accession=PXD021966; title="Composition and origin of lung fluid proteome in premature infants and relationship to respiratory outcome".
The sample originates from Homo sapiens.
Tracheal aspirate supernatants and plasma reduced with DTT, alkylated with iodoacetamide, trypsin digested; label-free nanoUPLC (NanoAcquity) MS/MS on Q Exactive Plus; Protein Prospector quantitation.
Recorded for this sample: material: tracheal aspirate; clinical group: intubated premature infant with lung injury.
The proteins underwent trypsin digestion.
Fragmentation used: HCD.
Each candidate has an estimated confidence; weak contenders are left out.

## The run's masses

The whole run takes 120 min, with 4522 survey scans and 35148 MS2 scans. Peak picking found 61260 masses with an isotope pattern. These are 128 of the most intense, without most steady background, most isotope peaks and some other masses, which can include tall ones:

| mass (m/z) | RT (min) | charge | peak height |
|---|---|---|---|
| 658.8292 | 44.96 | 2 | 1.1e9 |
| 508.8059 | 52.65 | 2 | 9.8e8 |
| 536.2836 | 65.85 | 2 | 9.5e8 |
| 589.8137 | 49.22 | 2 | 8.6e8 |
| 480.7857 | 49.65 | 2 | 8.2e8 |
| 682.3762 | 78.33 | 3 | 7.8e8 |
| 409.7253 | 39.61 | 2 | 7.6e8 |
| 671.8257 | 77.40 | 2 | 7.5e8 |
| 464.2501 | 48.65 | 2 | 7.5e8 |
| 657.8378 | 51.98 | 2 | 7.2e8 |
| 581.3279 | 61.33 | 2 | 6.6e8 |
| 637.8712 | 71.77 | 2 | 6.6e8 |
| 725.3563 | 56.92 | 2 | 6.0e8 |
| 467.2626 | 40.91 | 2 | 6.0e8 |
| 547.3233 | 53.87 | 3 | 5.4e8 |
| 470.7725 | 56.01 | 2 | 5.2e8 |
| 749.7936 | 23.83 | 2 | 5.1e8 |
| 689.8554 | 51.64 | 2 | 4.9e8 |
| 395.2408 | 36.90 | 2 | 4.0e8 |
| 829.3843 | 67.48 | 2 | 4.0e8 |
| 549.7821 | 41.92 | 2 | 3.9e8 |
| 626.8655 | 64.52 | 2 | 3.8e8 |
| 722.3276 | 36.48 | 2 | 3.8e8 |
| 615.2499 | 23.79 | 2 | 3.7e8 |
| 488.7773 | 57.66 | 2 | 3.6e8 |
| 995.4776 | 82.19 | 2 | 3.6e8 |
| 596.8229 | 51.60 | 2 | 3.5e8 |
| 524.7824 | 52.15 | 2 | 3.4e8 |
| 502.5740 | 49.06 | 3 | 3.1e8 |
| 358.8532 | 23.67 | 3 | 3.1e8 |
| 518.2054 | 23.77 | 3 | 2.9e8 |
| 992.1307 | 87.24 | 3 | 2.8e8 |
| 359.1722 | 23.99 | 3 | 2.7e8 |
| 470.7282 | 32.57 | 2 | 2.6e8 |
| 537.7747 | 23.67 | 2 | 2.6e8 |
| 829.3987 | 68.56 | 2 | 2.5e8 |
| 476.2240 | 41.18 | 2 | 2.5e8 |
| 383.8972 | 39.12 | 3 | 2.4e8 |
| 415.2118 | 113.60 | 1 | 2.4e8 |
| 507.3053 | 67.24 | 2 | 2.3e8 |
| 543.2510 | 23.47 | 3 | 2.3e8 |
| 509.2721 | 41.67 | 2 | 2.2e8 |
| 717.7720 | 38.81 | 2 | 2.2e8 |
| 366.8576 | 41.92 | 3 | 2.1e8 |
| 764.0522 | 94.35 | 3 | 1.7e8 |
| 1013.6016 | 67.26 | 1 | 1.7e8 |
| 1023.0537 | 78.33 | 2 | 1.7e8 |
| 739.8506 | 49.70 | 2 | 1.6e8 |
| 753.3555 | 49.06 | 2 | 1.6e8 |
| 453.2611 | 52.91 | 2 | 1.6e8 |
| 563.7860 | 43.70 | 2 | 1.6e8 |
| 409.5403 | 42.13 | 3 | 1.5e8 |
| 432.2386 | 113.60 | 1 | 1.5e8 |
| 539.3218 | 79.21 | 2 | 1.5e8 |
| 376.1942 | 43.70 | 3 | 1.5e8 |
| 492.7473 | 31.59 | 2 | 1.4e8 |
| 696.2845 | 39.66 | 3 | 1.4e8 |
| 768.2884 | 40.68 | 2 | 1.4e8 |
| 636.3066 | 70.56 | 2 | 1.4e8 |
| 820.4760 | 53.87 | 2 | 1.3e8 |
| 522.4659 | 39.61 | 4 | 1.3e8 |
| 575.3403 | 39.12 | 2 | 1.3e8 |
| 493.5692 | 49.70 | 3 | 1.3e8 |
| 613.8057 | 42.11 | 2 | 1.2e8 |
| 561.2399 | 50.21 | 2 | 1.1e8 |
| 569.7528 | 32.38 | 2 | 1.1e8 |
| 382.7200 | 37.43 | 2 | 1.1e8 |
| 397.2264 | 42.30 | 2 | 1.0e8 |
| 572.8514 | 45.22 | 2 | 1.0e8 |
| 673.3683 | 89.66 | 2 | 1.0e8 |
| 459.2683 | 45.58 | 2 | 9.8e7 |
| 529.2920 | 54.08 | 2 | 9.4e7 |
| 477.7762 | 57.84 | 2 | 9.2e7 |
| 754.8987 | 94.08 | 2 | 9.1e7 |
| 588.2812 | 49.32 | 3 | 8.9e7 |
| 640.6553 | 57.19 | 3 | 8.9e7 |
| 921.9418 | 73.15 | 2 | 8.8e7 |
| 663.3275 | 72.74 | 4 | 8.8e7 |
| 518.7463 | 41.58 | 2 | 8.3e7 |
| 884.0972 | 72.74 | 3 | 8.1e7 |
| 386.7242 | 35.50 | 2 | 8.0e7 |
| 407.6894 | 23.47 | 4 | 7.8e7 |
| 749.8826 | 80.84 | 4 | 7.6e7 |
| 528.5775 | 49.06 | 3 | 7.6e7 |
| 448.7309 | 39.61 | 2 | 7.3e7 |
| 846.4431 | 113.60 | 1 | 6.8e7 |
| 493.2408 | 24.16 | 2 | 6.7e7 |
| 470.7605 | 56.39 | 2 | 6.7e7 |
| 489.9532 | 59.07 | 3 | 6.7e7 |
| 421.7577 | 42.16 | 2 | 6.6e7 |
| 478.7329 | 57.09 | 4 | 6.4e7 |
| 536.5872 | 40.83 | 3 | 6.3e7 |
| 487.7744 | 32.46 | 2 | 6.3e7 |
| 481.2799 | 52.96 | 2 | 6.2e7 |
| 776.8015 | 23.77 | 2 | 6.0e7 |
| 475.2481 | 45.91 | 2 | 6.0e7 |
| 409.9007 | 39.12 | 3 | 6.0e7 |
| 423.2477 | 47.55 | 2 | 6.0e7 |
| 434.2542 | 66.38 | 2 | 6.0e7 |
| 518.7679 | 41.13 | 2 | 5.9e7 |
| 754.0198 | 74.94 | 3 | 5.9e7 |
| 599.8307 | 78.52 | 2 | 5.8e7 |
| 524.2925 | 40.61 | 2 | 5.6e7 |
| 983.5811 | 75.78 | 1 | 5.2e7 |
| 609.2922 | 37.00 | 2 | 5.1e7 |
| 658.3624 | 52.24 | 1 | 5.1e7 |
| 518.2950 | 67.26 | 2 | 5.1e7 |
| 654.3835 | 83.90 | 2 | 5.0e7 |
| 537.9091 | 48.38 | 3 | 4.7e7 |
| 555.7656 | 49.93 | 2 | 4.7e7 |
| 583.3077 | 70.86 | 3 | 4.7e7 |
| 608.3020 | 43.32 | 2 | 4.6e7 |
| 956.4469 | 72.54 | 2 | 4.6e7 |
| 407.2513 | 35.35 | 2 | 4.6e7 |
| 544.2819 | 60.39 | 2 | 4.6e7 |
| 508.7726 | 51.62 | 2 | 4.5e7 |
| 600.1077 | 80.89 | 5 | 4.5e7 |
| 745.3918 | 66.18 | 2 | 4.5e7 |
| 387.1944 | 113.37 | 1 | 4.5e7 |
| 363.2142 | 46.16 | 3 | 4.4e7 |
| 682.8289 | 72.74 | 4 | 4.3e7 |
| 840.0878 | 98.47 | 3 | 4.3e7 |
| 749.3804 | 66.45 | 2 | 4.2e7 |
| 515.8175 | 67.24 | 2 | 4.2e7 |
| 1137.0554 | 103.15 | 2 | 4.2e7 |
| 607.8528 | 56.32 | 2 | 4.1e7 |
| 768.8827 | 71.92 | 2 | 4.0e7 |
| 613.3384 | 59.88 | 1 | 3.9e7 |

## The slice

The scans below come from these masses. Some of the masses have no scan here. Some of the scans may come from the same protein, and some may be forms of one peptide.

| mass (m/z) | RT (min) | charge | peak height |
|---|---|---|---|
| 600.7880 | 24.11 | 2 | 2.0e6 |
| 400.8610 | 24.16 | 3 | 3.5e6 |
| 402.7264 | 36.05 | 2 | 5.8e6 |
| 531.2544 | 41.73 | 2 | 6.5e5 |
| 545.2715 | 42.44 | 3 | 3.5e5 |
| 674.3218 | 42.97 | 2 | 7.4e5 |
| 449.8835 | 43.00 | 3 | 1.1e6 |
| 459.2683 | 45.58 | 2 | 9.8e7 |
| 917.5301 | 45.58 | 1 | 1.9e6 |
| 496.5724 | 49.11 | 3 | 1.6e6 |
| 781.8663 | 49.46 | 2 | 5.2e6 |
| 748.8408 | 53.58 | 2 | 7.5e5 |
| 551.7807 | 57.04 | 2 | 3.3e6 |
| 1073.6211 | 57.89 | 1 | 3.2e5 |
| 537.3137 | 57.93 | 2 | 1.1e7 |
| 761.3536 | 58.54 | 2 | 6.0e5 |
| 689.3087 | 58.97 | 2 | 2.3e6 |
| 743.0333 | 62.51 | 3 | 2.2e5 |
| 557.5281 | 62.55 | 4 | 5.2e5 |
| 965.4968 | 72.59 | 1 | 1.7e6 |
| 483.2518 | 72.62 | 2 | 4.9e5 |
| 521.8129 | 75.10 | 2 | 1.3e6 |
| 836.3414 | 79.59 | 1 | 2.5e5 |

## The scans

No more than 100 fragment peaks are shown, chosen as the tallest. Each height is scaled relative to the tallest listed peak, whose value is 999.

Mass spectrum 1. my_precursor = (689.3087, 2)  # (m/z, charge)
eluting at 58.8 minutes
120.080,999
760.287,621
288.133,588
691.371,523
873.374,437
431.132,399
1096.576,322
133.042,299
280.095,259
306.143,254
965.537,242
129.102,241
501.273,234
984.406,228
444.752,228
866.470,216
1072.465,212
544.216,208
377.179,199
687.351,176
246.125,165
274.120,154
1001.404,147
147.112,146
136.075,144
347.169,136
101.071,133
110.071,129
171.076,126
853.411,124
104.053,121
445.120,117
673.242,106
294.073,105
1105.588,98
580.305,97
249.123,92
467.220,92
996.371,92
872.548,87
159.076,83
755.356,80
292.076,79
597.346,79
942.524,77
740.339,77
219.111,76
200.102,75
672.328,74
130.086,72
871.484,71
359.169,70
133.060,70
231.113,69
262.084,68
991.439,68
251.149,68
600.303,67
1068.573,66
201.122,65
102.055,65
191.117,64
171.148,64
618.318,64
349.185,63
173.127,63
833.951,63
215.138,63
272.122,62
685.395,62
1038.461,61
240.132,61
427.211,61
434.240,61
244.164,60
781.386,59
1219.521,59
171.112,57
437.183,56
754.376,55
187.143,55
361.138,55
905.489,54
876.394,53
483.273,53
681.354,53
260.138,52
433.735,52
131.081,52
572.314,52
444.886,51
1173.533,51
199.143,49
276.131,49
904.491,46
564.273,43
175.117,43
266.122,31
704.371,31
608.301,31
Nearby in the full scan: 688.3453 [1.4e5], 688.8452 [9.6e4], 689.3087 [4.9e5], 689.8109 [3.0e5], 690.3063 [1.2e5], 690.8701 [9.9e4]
Proposed sequence: GTFAQLSELHC(+57.02)D
Conf.: secure
From: Hemoglobin subunit gamma-2 (HBG2, P69892) (or a close relative)
Peaks accounted for: 120.08 (imm F), 760.29 (y6), 288.13 (b3-H2O), 873.37 (y7), 431.13 (y3), 133.04 (imm C(cam)), 306.14 (b3), 984.41 (y8-NH3), 1072.47 (y9), 544.22 (y4), 377.18 (b4), 347.17 (int FAQ), 101.07 (imm Q), 110.07 (imm H), 294.07 (y2), 467.22 (int SELH), 159.08 (b2), 359.17 (b4-H2O), 102.06 (imm E), 618.32 (b6), 349.19 (a4), 131.08 (a2)

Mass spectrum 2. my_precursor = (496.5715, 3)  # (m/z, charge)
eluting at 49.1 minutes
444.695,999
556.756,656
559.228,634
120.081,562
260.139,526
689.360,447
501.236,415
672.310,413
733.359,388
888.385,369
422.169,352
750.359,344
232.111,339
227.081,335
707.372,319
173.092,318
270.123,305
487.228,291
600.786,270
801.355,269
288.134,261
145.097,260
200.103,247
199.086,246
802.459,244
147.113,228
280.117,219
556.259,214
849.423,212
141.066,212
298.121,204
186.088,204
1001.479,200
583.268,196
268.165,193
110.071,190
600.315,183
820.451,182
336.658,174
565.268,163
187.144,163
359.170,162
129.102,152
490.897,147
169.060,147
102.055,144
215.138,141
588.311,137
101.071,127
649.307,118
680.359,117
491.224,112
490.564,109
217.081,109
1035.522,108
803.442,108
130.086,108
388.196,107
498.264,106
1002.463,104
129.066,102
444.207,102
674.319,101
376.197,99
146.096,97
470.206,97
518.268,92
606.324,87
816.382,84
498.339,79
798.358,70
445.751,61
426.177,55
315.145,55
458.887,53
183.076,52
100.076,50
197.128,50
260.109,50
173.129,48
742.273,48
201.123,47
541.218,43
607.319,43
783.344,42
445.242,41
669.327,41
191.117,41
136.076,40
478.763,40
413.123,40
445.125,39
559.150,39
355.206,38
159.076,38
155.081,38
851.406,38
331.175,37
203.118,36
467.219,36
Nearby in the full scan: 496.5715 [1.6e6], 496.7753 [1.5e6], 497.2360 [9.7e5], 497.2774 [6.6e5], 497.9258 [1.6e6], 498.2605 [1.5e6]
Proposed sequence: GT(-18.01)FAQLSELHC(+57.02)DK
Conf.: probable
From: Hemoglobin subunit gamma-2 (HBG2, P69892) (or a close relative)
Peaks accounted for: 444.70 (y7^2), 556.76 (y9-NH3^2), 559.23 (y4), 120.08 (imm F), 260.14 (a3), 501.24 (y8^2), 672.31 (y5), 888.39 (y7), 422.17 (y3), 270.12 (b3-H2O), 487.23 (b5), 600.79 (y10^2), 801.36 (y6), 288.13 (b3), 200.10 (int AQ), 147.11 (y1), 280.12 (y4^2), 556.26 (y9-H2O^2), 141.07 (b2), 1001.48 (y8), 110.07 (imm H), 600.32 (b6), 336.66 (y5^2), 565.27 (y9^2), 359.17 (b4), 129.10 (y1-H2O), 490.90 (prec-NH3^3), 102.06 (imm E), 101.07 (imm Q), 490.56 (prec-H2O^3), 217.08 (int SE), 130.09 (y1-NH3), 674.32 (y11^2), 470.21 (b5-NH3), 816.38 (b8), 173.13 (int LS-CO), 201.12 (int LS), 541.22 (y4-H2O), 783.34 (y6-H2O), 669.33 (b7-H2O), 413.12 (int HC(+57.02)D), 331.18 (a4)

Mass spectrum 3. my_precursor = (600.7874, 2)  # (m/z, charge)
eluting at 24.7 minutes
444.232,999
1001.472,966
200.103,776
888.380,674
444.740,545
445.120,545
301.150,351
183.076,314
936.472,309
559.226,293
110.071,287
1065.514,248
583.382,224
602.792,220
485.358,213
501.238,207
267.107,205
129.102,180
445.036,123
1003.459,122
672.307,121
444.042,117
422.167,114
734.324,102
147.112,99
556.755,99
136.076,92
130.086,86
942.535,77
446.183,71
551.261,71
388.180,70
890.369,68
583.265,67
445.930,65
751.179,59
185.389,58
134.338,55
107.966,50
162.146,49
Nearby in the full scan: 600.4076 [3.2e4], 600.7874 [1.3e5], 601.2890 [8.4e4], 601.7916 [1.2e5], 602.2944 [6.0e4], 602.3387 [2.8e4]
Compared with scan 2, the neutral mass is about 287.13 Da lighter. The peaks in common include that scan's y1, y3, y4, y5, y7, y8 and y8^2. Shifted by that mass: that scan's b5 to 200.10 (b2 here).
Proposed sequence: AQLSELHC(+57.02)DK
Conf.: secure
From: Hemoglobin subunit gamma-2 (HBG2, P69892) (or a close relative)
Peaks accounted for: 1001.47 (y8), 200.10 (b2), 888.38 (y7), 183.08 (b2-NH3), 559.23 (y4), 110.07 (imm H), 501.24 (y8^2), 129.10 (y1-H2O), 672.31 (y5), 422.17 (y3), 147.11 (y1), 556.76 (y9-NH3^2), 130.09 (y1-NH3)

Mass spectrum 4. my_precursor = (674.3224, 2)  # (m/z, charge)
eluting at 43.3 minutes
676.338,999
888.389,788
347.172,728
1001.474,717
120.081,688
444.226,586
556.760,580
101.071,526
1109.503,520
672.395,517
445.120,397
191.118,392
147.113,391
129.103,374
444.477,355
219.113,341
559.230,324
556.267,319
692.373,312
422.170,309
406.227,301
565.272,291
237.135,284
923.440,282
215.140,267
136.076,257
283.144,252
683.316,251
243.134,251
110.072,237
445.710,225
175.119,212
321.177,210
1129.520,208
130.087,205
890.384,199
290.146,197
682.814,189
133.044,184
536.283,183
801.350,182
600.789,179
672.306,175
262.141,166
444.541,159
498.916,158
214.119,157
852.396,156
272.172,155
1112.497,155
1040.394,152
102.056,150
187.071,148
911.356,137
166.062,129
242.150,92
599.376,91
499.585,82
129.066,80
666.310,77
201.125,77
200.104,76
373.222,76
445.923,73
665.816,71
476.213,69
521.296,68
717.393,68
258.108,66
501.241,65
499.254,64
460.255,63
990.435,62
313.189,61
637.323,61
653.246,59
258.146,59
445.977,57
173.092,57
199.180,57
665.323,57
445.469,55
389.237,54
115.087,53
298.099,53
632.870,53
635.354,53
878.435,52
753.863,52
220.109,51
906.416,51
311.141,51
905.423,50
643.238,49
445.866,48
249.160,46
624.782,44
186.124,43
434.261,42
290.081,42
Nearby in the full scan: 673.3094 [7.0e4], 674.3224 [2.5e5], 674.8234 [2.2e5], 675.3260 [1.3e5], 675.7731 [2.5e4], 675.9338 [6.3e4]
Against scan 3, this peptide measures about 147.07 Da heavier. The peaks in common include scan 3's y1, y3, y4, y7, y8 and y8^2. Shifted by that mass: scan 3's b2 to 347.17 (b3 here).
Proposed sequence: FAQLSELHC(+57.02)DK
Conf.: secure
From: Hemoglobin subunit gamma-2 (HBG2, P69892) (or a close relative)
Peaks accounted for: 676.34 (b6), 888.39 (y7), 347.17 (b3), 1001.47 (y8), 120.08 (imm F), 556.76 (y9-NH3^2), 101.07 (imm Q), 191.12 (a2), 147.11 (y1), 129.10 (y1-H2O), 219.11 (b2), 559.23 (y4), 556.27 (y9-H2O^2), 422.17 (y3), 565.27 (y9^2), 215.14 (int EL-CO), 243.13 (int EL), 110.07 (imm H), 130.09 (y1-NH3), 133.04 (imm C(cam)), 801.35 (y6), 600.79 (y10^2), 262.14 (y2), 1112.50 (y9-NH3), 102.06 (imm E), 242.15 (int QL), 201.13 (int LS), 200.10 (int AQ), 665.82 (prec-NH3^2), 501.24 (y8^2), 460.26 (b4), 313.19 (int AQL), 665.32 (prec-H2O^2), 298.10 (int HC(+57.02))

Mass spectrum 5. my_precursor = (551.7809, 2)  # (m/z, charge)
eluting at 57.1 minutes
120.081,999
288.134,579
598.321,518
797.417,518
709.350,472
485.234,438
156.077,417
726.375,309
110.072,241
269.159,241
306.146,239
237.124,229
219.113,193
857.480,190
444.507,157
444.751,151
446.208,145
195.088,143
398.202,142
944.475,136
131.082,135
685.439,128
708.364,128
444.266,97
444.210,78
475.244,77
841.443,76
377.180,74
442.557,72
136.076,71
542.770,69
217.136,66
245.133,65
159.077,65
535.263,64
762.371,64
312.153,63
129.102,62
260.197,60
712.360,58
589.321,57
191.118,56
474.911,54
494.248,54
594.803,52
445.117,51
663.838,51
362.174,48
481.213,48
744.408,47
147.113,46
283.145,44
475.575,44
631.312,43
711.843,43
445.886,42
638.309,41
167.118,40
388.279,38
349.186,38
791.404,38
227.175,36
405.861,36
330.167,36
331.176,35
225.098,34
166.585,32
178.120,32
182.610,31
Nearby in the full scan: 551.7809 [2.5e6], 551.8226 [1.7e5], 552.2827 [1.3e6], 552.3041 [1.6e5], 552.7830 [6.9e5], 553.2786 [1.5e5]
Relative to scan 1, this peptide measures about 275.06 Da lighter. Shared peaks include scan 1's b2, b3 and b4. Moved by the same mass: that scan's y3 to 156.08 (y1 here), y4 to 269.16 (y2 here), y6 to 485.23 (y4 here), y7 to 598.32 (y5 here), y9 to 797.42 (y7 here).
Proposed sequence: GTFAQLSELH
Conf.: secure
From: Hemoglobin subunit gamma-2 (HBG2, P69892) (or a close relative)
Peaks accounted for: 120.08 (imm F), 288.13 (b3-H2O), 598.32 (y5), 797.42 (y7), 709.35 (y6-NH3), 485.23 (y4), 156.08 (y1), 726.38 (y6), 110.07 (imm H), 269.16 (y2), 306.15 (b3), 219.11 (int FA), 398.20 (y3), 944.48 (y8), 131.08 (a2), 708.36 (y6-H2O), 377.18 (b4), 542.77 (prec-H2O^2), 159.08 (b2), 312.15 (int LSE-H2O), 191.12 (int FA-CO), 349.19 (a4), 330.17 (int LSE)

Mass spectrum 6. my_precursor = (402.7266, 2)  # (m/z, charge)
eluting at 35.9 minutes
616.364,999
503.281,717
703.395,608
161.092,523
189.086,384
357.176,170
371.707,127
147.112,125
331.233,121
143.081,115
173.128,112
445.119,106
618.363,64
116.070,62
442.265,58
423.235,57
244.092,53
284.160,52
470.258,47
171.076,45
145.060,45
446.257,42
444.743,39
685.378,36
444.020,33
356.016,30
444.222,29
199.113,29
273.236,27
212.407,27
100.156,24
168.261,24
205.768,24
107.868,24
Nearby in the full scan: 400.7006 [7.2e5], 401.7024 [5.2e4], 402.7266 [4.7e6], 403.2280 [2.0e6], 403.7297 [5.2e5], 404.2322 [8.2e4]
Proposed sequence: TSLGDAIK
Conf.: secure
From: Hemoglobin subunit gamma-2 (HBG2, P69892) (or a close relative)
Peaks accounted for: 616.36 (y6), 503.28 (y5), 703.40 (y7), 161.09 (a2), 189.09 (b2), 357.18 (int LGDA), 147.11 (y1), 331.23 (y3), 244.09 (int GDA), 284.16 (b3-H2O), 171.08 (b2-H2O), 446.26 (y4)

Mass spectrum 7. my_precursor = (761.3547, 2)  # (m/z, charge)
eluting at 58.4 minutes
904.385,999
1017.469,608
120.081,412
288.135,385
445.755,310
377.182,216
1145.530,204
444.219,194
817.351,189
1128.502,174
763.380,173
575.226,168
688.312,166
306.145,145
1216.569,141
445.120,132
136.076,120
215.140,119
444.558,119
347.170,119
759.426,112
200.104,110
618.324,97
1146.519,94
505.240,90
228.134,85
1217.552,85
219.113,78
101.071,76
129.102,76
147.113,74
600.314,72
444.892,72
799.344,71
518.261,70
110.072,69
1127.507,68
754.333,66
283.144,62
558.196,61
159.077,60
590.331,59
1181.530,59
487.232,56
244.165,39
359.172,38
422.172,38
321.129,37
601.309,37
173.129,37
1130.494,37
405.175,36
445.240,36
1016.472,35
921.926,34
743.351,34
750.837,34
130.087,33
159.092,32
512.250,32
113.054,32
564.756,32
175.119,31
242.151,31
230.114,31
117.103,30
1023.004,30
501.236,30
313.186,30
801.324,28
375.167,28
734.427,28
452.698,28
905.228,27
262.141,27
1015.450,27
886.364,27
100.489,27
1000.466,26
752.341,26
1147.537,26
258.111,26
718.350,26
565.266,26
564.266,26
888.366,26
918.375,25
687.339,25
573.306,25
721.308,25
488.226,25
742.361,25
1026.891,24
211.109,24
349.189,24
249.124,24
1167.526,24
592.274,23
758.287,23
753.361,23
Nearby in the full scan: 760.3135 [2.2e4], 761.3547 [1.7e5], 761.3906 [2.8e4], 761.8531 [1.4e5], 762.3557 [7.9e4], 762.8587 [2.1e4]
Against scan 1, this peptide measures about 144.09 Da heavier. Shared peaks include scan 1's b2, b3, b4 and b6. Shifted by that mass: scan 1's y3 to 575.23 (y4 here), y4 to 688.31 (y5 here), y6 to 904.39 (y7 here), y7 to 1017.47 (y8 here), y9 to 1216.57 (y10 here).
Proposed sequence: GTFAQLSELH(+15.99)C(+57.02)DK
Conf.: probable
From: Hemoglobin subunit gamma-2 (HBG2, P69892) (or a close relative)
Peaks accounted for: 904.39 (y7), 1017.47 (y8), 120.08 (imm F), 288.14 (b3-H2O), 377.18 (b4), 1145.53 (y9), 817.35 (y6), 1128.50 (y9-NH3), 575.23 (y4), 688.31 (y5), 306.15 (b3), 1216.57 (y10), 347.17 (int FAQ), 200.10 (int AQ), 618.32 (b6), 505.24 (b5), 219.11 (int FA), 101.07 (imm Q), 129.10 (y1-H2O), 147.11 (y1), 600.31 (b6-H2O), 799.34 (y6-H2O), 110.07 (imm H), 1127.51 (y9-H2O), 558.20 (y4-NH3), 159.08 (b2), 590.33 (a6), 487.23 (b5-H2O), 359.17 (b4-H2O), 422.17 (y3), 130.09 (y1-NH3), 564.76 (y9-NH3^2), 242.15 (int QL), 313.19 (int AQL), 452.70 (y7^2), 262.14 (y2), 886.36 (y7-H2O), 752.34 (prec-H2O^2), 564.27 (y9-H2O^2), 349.19 (a4), 249.12 (int TF)

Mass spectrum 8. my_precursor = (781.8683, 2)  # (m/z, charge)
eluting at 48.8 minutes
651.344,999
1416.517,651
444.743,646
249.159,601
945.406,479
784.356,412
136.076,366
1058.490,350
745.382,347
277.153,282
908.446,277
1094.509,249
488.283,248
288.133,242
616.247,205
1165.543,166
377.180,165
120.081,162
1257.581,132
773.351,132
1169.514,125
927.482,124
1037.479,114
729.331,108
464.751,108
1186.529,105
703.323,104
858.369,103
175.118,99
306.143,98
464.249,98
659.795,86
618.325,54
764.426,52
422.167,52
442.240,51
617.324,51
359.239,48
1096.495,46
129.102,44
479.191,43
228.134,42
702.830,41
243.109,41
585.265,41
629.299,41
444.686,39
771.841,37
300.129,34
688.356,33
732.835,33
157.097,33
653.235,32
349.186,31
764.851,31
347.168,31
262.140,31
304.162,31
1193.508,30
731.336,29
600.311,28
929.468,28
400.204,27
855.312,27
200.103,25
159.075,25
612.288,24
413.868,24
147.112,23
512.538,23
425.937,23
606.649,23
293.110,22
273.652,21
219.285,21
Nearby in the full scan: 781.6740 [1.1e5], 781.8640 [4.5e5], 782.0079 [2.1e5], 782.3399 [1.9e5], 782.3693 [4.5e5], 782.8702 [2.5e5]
Relative to scan 7, this peptide measures about 41.03 Da heavier. Recurring here: scan 7's b2, b3, b4, b6, y1, y2 and y3. Shifted by that mass: that scan's y4 to 616.25, y5 to 729.33, y6 to 858.37, y7 to 945.41, y8 to 1058.49.
Proposed sequence: GTFAQLSELH(+57.02)C(+57.02)DK
Conf.: favoured
From: Hemoglobin subunit gamma-2 (HBG2, P69892) (or a close relative), if the peptide is right
Peaks accounted for: 945.41 (y7), 1058.49 (y8), 288.13 (b3-H2O), 616.25 (y4), 377.18 (b4), 120.08 (imm F), 1257.58 (y10), 773.35 (prec-NH3^2), 1169.51 (y9-NH3), 729.33 (y5), 858.37 (y6), 306.14 (b3), 618.33 (b6), 422.17 (y3), 129.10 (y1-H2O), 702.83 (y11^2), 585.27 (y9-NH3^2), 629.30 (y10^2), 349.19 (a4), 347.17 (int FAQ), 262.14 (y2), 600.31 (b6-H2O), 929.47 (b9-H2O), 159.08 (b2), 147.11 (y1)

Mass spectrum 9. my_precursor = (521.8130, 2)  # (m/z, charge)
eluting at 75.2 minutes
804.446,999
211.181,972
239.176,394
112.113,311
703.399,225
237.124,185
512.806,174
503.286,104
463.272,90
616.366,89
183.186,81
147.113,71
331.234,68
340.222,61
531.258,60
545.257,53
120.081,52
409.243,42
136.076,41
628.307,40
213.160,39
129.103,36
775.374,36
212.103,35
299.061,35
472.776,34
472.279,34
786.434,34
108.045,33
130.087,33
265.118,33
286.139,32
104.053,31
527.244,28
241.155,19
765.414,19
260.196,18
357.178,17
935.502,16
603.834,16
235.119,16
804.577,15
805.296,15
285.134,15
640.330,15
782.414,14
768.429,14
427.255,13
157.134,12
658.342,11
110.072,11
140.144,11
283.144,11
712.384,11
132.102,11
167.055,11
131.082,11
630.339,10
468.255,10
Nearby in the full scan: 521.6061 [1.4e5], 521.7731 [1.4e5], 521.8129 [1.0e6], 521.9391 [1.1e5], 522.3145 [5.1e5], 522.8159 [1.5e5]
Relative to scan 6, the neutral mass is about 238.17 Da heavier. The peaks in common include scan 6's y1, y3, y5, y6 and y7. Moved by the same mass: scan 6's b2 to 427.26 (b4 here).
Proposed sequence: (+26.02)-VLTSLGDAIK
Conf.: favoured
From: Hemoglobin subunit gamma-2 (HBG2, P69892) (or a close relative), if the peptide is right
Peaks accounted for: 804.45 (y8), 211.18 (a2), 239.18 (b2), 703.40 (y7), 512.81 (prec-H2O^2), 503.29 (y5), 616.37 (y6), 147.11 (y1), 331.23 (y3), 340.22 (b3), 409.24 (b4-H2O), 129.10 (y1-H2O), 786.43 (y8-H2O), 130.09 (y1-NH3), 286.14 (int LGD), 765.41 (b8-H2O), 260.20 (y2), 357.18 (int LGDA), 427.26 (b4), 712.38 (b7)

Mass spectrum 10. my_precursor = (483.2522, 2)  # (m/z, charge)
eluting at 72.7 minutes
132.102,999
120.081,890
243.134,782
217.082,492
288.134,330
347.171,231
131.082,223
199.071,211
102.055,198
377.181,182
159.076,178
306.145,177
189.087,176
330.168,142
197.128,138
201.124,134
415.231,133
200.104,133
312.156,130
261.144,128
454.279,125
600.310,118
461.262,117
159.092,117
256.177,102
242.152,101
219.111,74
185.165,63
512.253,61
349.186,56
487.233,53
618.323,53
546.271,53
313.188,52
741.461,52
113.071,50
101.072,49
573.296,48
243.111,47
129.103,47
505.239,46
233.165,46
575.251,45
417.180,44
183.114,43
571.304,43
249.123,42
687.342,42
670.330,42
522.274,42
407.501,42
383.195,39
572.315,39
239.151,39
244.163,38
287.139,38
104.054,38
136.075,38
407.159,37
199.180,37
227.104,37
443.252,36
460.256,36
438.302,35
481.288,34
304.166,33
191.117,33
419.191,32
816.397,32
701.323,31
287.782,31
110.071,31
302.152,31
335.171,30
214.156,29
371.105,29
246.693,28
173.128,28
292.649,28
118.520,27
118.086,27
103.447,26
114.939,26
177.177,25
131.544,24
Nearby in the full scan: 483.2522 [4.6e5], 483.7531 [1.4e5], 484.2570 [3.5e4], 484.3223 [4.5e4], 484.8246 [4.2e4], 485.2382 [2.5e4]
Compared with scan 5, this peptide measures about 137.06 Da lighter. The peaks in common include scan 5's b2, b3 and b4. Moved by the same mass: scan 5's y2 to 132.10 (y1 here), y3 to 261.14 (y2 here), y5 to 461.26 (y4 here).
Proposed sequence: GTFAQLSEL
Conf.: secure
From: Hemoglobin subunit gamma-2 (HBG2, P69892) (or a close relative)
Peaks accounted for: 132.10 (y1), 120.08 (imm F), 243.13 (y2-H2O), 217.08 (int SE), 288.13 (b3-H2O), 347.17 (int FAQ), 131.08 (a2), 199.07 (int SE-H2O), 102.06 (imm E), 377.18 (b4), 159.08 (b2), 306.15 (b3), 189.09 (int SE-CO), 330.17 (y3-H2O), 201.12 (int LS), 200.10 (int AQ), 261.14 (y2), 600.31 (b6-H2O), 461.26 (y4), 242.15 (int QL), 219.11 (int FA), 349.19 (a4), 487.23 (b5-H2O), 618.32 (b6), 313.19 (int AQL), 101.07 (imm Q), 505.24 (b5), 183.11 (int LS-H2O), 571.30 (y5-H2O), 249.12 (int TF), 687.34 (b7-H2O), 443.25 (y4-H2O), 460.26 (int FAQL), 191.12 (int FA-CO), 816.40 (b8-H2O), 214.16 (int QL-CO), 173.13 (int LS-CO)

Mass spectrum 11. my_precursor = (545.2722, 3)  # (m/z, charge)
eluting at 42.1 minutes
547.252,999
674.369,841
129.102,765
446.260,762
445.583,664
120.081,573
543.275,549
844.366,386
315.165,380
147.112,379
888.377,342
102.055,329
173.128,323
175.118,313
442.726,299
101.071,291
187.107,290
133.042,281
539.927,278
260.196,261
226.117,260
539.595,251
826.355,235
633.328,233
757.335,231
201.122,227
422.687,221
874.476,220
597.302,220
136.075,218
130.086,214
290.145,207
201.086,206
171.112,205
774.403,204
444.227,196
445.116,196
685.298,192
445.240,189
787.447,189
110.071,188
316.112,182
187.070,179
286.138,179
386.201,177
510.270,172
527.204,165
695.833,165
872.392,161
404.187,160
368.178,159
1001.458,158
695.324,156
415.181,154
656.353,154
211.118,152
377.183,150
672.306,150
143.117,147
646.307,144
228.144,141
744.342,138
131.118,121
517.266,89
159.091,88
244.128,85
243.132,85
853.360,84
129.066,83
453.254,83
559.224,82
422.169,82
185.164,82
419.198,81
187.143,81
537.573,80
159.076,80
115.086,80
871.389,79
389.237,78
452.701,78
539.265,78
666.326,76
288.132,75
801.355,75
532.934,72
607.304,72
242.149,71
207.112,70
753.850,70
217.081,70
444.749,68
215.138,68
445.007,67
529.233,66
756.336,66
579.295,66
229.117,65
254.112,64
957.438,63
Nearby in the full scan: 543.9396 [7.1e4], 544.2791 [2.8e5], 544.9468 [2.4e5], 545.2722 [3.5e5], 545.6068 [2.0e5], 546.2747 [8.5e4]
Relative to scan 4, the neutral mass is about 286.16 Da heavier. Recurring here: scan 4's y1, y3, y4, y6, y7 and y8. Shifted by that mass: scan 4's b3 to 633.33 (b6 here).
Proposed sequence: KGTFAQLSELHC(+57.02)DK
Conf.: probable
From: Hemoglobin subunit gamma-2 (HBG2, P69892) (or a close relative)
Peaks accounted for: 129.10 (y1-H2O), 120.08 (imm F), 147.11 (y1), 888.38 (y7), 102.06 (imm E), 101.07 (imm Q), 133.04 (imm C(cam)), 539.93 (prec-NH3^3+i), 539.60 (prec-NH3^3), 633.33 (b6), 130.09 (y1-NH3), 110.07 (imm H), 1001.46 (y8), 672.31 (y5), 744.34 (b13^2), 244.13 (y2-H2O), 559.22 (y4), 422.17 (y3), 539.27 (prec-H2O^3), 801.36 (y6)

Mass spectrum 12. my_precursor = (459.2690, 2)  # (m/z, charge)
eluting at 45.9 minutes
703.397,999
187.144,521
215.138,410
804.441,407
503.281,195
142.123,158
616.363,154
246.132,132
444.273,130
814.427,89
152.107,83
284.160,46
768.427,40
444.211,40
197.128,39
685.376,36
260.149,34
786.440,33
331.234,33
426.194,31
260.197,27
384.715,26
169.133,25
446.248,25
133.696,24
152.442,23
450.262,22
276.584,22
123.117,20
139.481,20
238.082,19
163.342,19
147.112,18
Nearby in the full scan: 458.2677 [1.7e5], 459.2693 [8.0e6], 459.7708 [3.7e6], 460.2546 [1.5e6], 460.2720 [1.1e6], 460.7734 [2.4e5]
Compared with scan 6, this peptide measures about 113.08 Da heavier. The peaks in common include scan 6's y1, y3, y5, y6 and y7.
Proposed sequence: LTSLGDAIK
Conf.: secure
From: Hemoglobin subunit gamma-2 (HBG2, P69892) (or a close relative)
Peaks accounted for: 703.40 (y7), 187.14 (a2), 215.14 (b2), 804.44 (y8), 503.28 (y5), 616.36 (y6), 284.16 (b3-H2O), 197.13 (b2-H2O), 786.44 (y8-H2O), 331.23 (y3), 260.20 (y2), 450.26 (prec-H2O^2), 147.11 (y1)

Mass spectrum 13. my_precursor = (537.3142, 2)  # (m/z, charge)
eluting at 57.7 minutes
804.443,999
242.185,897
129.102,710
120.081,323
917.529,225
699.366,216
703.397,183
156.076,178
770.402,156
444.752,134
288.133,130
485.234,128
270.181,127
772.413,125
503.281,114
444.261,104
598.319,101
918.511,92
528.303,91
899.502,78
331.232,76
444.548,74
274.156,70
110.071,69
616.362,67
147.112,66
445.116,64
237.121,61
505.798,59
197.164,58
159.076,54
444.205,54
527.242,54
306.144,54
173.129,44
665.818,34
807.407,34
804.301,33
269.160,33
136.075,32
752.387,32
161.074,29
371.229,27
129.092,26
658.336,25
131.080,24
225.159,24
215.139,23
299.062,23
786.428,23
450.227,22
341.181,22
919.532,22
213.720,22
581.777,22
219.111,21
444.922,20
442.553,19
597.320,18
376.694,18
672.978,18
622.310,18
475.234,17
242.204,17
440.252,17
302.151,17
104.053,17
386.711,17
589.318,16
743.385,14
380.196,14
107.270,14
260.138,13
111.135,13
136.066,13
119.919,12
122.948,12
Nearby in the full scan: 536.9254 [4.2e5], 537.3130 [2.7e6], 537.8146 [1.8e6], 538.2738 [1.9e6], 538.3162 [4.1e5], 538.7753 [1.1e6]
Relative to scan 12, this peptide measures about 156.09 Da heavier. Shared peaks include scan 12's y1, y3, y5, y6, y7 and y8. Shifted by that mass: scan 12's b2 to 371.23 (b3 here).
Proposed sequence: (+57.02)-VLTSLGDAIK
Conf.: probable
From: Hemoglobin subunit gamma-2 (HBG2, P69892) (or a close relative)
Peaks accounted for: 804.44 (y8), 242.19 (a2), 129.10 (a1), 917.53 (y9), 703.40 (y7), 270.18 (b2), 503.28 (y5), 528.30 (prec-H2O^2), 331.23 (y3), 616.36 (y6), 147.11 (y1), 371.23 (b3), 215.14 (int LT), 786.43 (y8-H2O), 440.25 (b4-H2O), 743.39 (b7)

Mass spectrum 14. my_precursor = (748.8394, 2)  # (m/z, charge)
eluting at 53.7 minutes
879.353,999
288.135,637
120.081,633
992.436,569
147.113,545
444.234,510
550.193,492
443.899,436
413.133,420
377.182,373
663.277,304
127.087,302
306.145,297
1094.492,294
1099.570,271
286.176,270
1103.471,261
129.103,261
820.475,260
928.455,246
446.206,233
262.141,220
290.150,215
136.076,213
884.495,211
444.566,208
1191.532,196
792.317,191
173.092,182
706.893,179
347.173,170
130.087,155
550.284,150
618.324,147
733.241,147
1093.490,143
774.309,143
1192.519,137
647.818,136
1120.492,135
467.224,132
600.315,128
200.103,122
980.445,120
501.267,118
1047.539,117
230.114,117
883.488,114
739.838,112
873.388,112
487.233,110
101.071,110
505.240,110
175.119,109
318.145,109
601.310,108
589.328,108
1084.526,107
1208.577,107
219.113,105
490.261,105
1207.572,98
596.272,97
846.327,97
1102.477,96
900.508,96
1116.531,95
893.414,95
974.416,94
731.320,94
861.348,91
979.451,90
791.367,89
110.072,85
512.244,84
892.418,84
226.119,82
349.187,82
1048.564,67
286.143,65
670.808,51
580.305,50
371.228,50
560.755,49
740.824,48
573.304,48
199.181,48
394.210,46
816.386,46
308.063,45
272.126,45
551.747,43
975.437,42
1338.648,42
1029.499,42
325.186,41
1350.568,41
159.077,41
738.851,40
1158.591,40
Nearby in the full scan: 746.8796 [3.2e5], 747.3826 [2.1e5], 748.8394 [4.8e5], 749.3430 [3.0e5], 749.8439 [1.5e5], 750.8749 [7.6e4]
Compared with scan 7, this peptide measures about 25.03 Da lighter. The peaks in common include that scan's b2, b3, b4, b5, b6, y1 and y2. Shifted by that mass: that scan's y4 to 550.19, y5 to 663.28, y6 to 792.32, y7 to 879.35, y8 to 992.44.
Proposed sequence: GTFAQLSELHC(+47.98)DK
Conf.: probable
From: Hemoglobin subunit gamma-2 (HBG2, P69892) (or a close relative)
Peaks accounted for: 879.35 (y7), 288.14 (b3-H2O), 120.08 (imm F), 992.44 (y8), 147.11 (y1), 550.19 (y4), 413.13 (y3), 377.18 (b4), 663.28 (y5), 306.15 (b3), 1103.47 (y9-NH3), 129.10 (y1-H2O), 262.14 (y2), 1191.53 (y10), 792.32 (y6), 347.17 (int FAQ), 130.09 (y1-NH3), 618.32 (b6), 774.31 (y6-H2O), 1120.49 (y9), 467.22 (int SELH), 600.32 (b6-H2O), 200.10 (int AQ), 739.84 (prec-H2O^2), 487.23 (b5-H2O), 101.07 (imm Q), 505.24 (b5), 219.11 (int FA), 596.27 (y10^2), 1102.48 (y9-H2O), 974.42 (y8-H2O), 861.35 (y7-H2O), 110.07 (imm H), 349.19 (a4), 560.76 (y9^2), 816.39 (b8-H2O), 551.75 (y9-H2O^2), 1350.57 (b12), 159.08 (b2)

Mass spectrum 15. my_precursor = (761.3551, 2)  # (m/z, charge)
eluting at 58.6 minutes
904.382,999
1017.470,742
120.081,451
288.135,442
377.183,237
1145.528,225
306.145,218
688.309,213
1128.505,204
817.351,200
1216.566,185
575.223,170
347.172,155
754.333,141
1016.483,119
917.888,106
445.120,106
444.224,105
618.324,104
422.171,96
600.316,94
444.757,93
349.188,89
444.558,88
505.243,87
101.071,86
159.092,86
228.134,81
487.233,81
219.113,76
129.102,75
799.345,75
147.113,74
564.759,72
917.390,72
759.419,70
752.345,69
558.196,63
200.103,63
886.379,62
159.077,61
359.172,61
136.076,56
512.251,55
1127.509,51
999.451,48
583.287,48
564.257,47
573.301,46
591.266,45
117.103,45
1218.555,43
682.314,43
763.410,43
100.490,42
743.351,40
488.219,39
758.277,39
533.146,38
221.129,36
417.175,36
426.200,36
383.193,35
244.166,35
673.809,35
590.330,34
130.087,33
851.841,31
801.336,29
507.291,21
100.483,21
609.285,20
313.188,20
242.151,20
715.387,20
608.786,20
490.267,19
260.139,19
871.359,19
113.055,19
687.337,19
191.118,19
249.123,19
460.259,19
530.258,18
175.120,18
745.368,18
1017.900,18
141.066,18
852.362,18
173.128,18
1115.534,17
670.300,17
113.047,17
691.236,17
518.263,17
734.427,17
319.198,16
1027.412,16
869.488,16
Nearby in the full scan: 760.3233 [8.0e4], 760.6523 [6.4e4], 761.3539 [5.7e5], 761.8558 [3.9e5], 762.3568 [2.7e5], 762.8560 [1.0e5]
The same precursor as scan 7 and at about the same time. Recurring here: that scan's y3, y4, y5, y6, y7, y8, y9 and y10.
Proposed sequence: GTFAQLSELH(+15.99)C(+57.02)DK
Conf.: probable
From: Hemoglobin subunit gamma-2 (HBG2, P69892) (or a close relative)
Peaks accounted for: 904.38 (y7), 1017.47 (y8), 120.08 (imm F), 288.14 (b3-H2O), 377.18 (b4), 1145.53 (y9), 306.15 (b3), 688.31 (y5), 1128.51 (y9-NH3), 817.35 (y6), 1216.57 (y10), 575.22 (y4), 347.17 (int FAQ), 618.32 (b6), 422.17 (y3), 600.32 (b6-H2O), 349.19 (a4), 505.24 (b5), 101.07 (imm Q), 487.23 (b5-H2O), 219.11 (int FA), 129.10 (y1-H2O), 799.35 (y6-H2O), 147.11 (y1), 564.76 (y9-NH3^2), 752.35 (prec-H2O^2), 558.20 (y4-NH3), 200.10 (int AQ), 886.38 (y7-H2O), 159.08 (b2), 359.17 (b4-H2O), 1127.51 (y9-H2O), 999.45 (y8-H2O), 564.26 (y9-H2O^2), 682.31 (y11^2), 488.22 (b5-NH3), 221.13 (int TF-CO), 673.81 (y11-NH3^2), 590.33 (a6), 130.09 (y1-NH3), 609.29 (y10^2+i), 313.19 (int AQL), 242.15 (int QL), 608.79 (y10^2), 191.12 (int FA-CO), 249.12 (int TF), 460.26 (int FAQL), 141.07 (b2-H2O), 670.30 (y5-H2O)

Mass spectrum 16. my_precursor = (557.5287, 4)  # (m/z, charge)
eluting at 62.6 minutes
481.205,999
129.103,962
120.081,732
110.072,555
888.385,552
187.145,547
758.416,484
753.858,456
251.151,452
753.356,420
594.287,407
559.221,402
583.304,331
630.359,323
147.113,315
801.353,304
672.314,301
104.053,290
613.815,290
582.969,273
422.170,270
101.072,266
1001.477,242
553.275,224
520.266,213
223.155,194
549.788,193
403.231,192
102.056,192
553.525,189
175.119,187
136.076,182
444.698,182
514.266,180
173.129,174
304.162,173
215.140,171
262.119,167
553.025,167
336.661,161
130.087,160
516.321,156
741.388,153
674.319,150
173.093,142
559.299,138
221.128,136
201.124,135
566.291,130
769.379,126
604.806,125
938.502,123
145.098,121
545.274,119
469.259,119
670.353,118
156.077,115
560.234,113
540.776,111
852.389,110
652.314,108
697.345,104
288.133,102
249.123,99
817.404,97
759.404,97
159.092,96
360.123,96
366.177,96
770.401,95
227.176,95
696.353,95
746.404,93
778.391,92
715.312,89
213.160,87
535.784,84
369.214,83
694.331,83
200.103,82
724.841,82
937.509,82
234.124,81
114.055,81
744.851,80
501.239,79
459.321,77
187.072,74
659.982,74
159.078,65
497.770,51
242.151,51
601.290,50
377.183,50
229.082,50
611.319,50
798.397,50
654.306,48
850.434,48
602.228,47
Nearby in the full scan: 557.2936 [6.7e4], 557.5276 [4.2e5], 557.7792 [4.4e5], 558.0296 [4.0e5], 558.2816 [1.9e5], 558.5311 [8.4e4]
Relative to scan 11, this peptide measures about 593.29 Da heavier. The peaks in common include scan 11's y1, y3, y4, y5, y6, y7 and y8.
Proposed sequence: HLDDLKGTFAQLSELHC(+57.02)DK
Conf.: secure
From: Hemoglobin subunit gamma-2 (HBG2, P69892) (or a close relative)
Peaks accounted for: 481.21 (b4), 129.10 (y1-H2O), 120.08 (imm F), 110.07 (imm H), 888.39 (y7), 753.86 (y13^2+i), 251.15 (b2), 753.36 (y13^2), 594.29 (b5), 559.22 (y4), 583.30 (y15^3+i), 147.11 (y1), 801.35 (y6), 672.31 (y5), 613.82 (b11^2), 582.97 (y15^3), 422.17 (y3), 101.07 (imm Q), 1001.48 (y8), 553.28 (prec-NH3^4), 223.16 (a2), 549.79 (b10^2), 102.06 (imm E), 553.53 (prec-NH3^4+i), 444.70 (y7^2), 514.27 (b9^2), 173.13 (int LS-CO), 553.03 (prec-H2O^4), 336.66 (y5^2), 130.09 (y1-NH3), 674.32 (y11^2), 221.13 (int TF-CO), 201.12 (int LS), 566.29 (a5), 769.38 (b14-H2O^2), 604.81 (b11-H2O^2), 545.27 (y14^3), 670.35 (b12^2), 540.78 (b10-H2O^2), 697.35 (y18^3), 249.12 (int TF), 817.40 (y14^2), 366.18 (b3), 778.39 (b14^2), 694.33 (b18^3), 200.10 (int AQ), 724.84 (y12^2), 744.85 (y13-NH3^2), 501.24 (y8^2), 159.08 (int GT), 242.15 (int QL), 377.18 (y9^3), 654.31 (y5-H2O)

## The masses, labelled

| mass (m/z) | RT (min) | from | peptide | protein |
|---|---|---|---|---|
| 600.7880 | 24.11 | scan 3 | AQLSELHC(+57.02)DK | HBG2 (or a close relative) |
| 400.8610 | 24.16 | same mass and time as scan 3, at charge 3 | AQLSELHC(+57.02)DK | HBG2 (or a close relative) |
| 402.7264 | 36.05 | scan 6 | TSLGDAIK | HBG2 (or a close relative) |
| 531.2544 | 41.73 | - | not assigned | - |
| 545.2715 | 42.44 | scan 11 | KGTFAQLSELHC(+57.02)DK | HBG2 (or a close relative) |
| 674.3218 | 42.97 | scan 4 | FAQLSELHC(+57.02)DK | HBG2 (or a close relative) |
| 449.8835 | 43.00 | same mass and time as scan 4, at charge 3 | FAQLSELHC(+57.02)DK | HBG2 (or a close relative) |
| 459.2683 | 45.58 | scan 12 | LTSLGDAIK | HBG2 (or a close relative) |
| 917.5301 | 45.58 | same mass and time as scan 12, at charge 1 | LTSLGDAIK | HBG2 (or a close relative) |
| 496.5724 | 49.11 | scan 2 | GT(-18.01)FAQLSELHC(+57.02)DK | HBG2 (or a close relative) |
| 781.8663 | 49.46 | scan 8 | GTFAQLSELH(+57.02)C(+57.02)DK (uncertain) | HBG2 (or a close relative), if the peptide is right |
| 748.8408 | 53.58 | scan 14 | GTFAQLSELHC(+47.98)DK | HBG2 (or a close relative) |
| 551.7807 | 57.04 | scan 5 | GTFAQLSELH | HBG2 (or a close relative) |
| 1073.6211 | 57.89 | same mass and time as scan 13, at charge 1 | (+57.02)-VLTSLGDAIK | HBG2 (or a close relative) |
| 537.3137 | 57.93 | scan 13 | (+57.02)-VLTSLGDAIK | HBG2 (or a close relative) |
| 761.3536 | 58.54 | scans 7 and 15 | GTFAQLSELH(+15.99)C(+57.02)DK | HBG2 (or a close relative) |
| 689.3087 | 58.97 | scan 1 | GTFAQLSELHC(+57.02)D | HBG2 (or a close relative) |
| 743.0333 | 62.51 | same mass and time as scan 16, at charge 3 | HLDDLKGTFAQLSELHC(+57.02)DK | HBG2 (or a close relative) |
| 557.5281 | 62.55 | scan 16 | HLDDLKGTFAQLSELHC(+57.02)DK | HBG2 (or a close relative) |
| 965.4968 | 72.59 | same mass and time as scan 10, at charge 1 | GTFAQLSEL | HBG2 (or a close relative) |
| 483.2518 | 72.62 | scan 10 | GTFAQLSEL | HBG2 (or a close relative) |
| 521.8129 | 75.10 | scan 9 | (+26.02)-VLTSLGDAIK (uncertain) | HBG2 (or a close relative), if the peptide is right |
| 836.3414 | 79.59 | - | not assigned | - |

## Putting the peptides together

- Scans 1, 2, 3, 4, 5, 6, 7, 10, 11, 12, 13, 14, 15 and 16: 11 peptides of Hemoglobin subunit gamma-2 (HBG2, P69892). These scans cover residues 68-96 of its 147 residues. 8 of the peptides could also come from a close relative. Scans 8 and 9 may belong here too.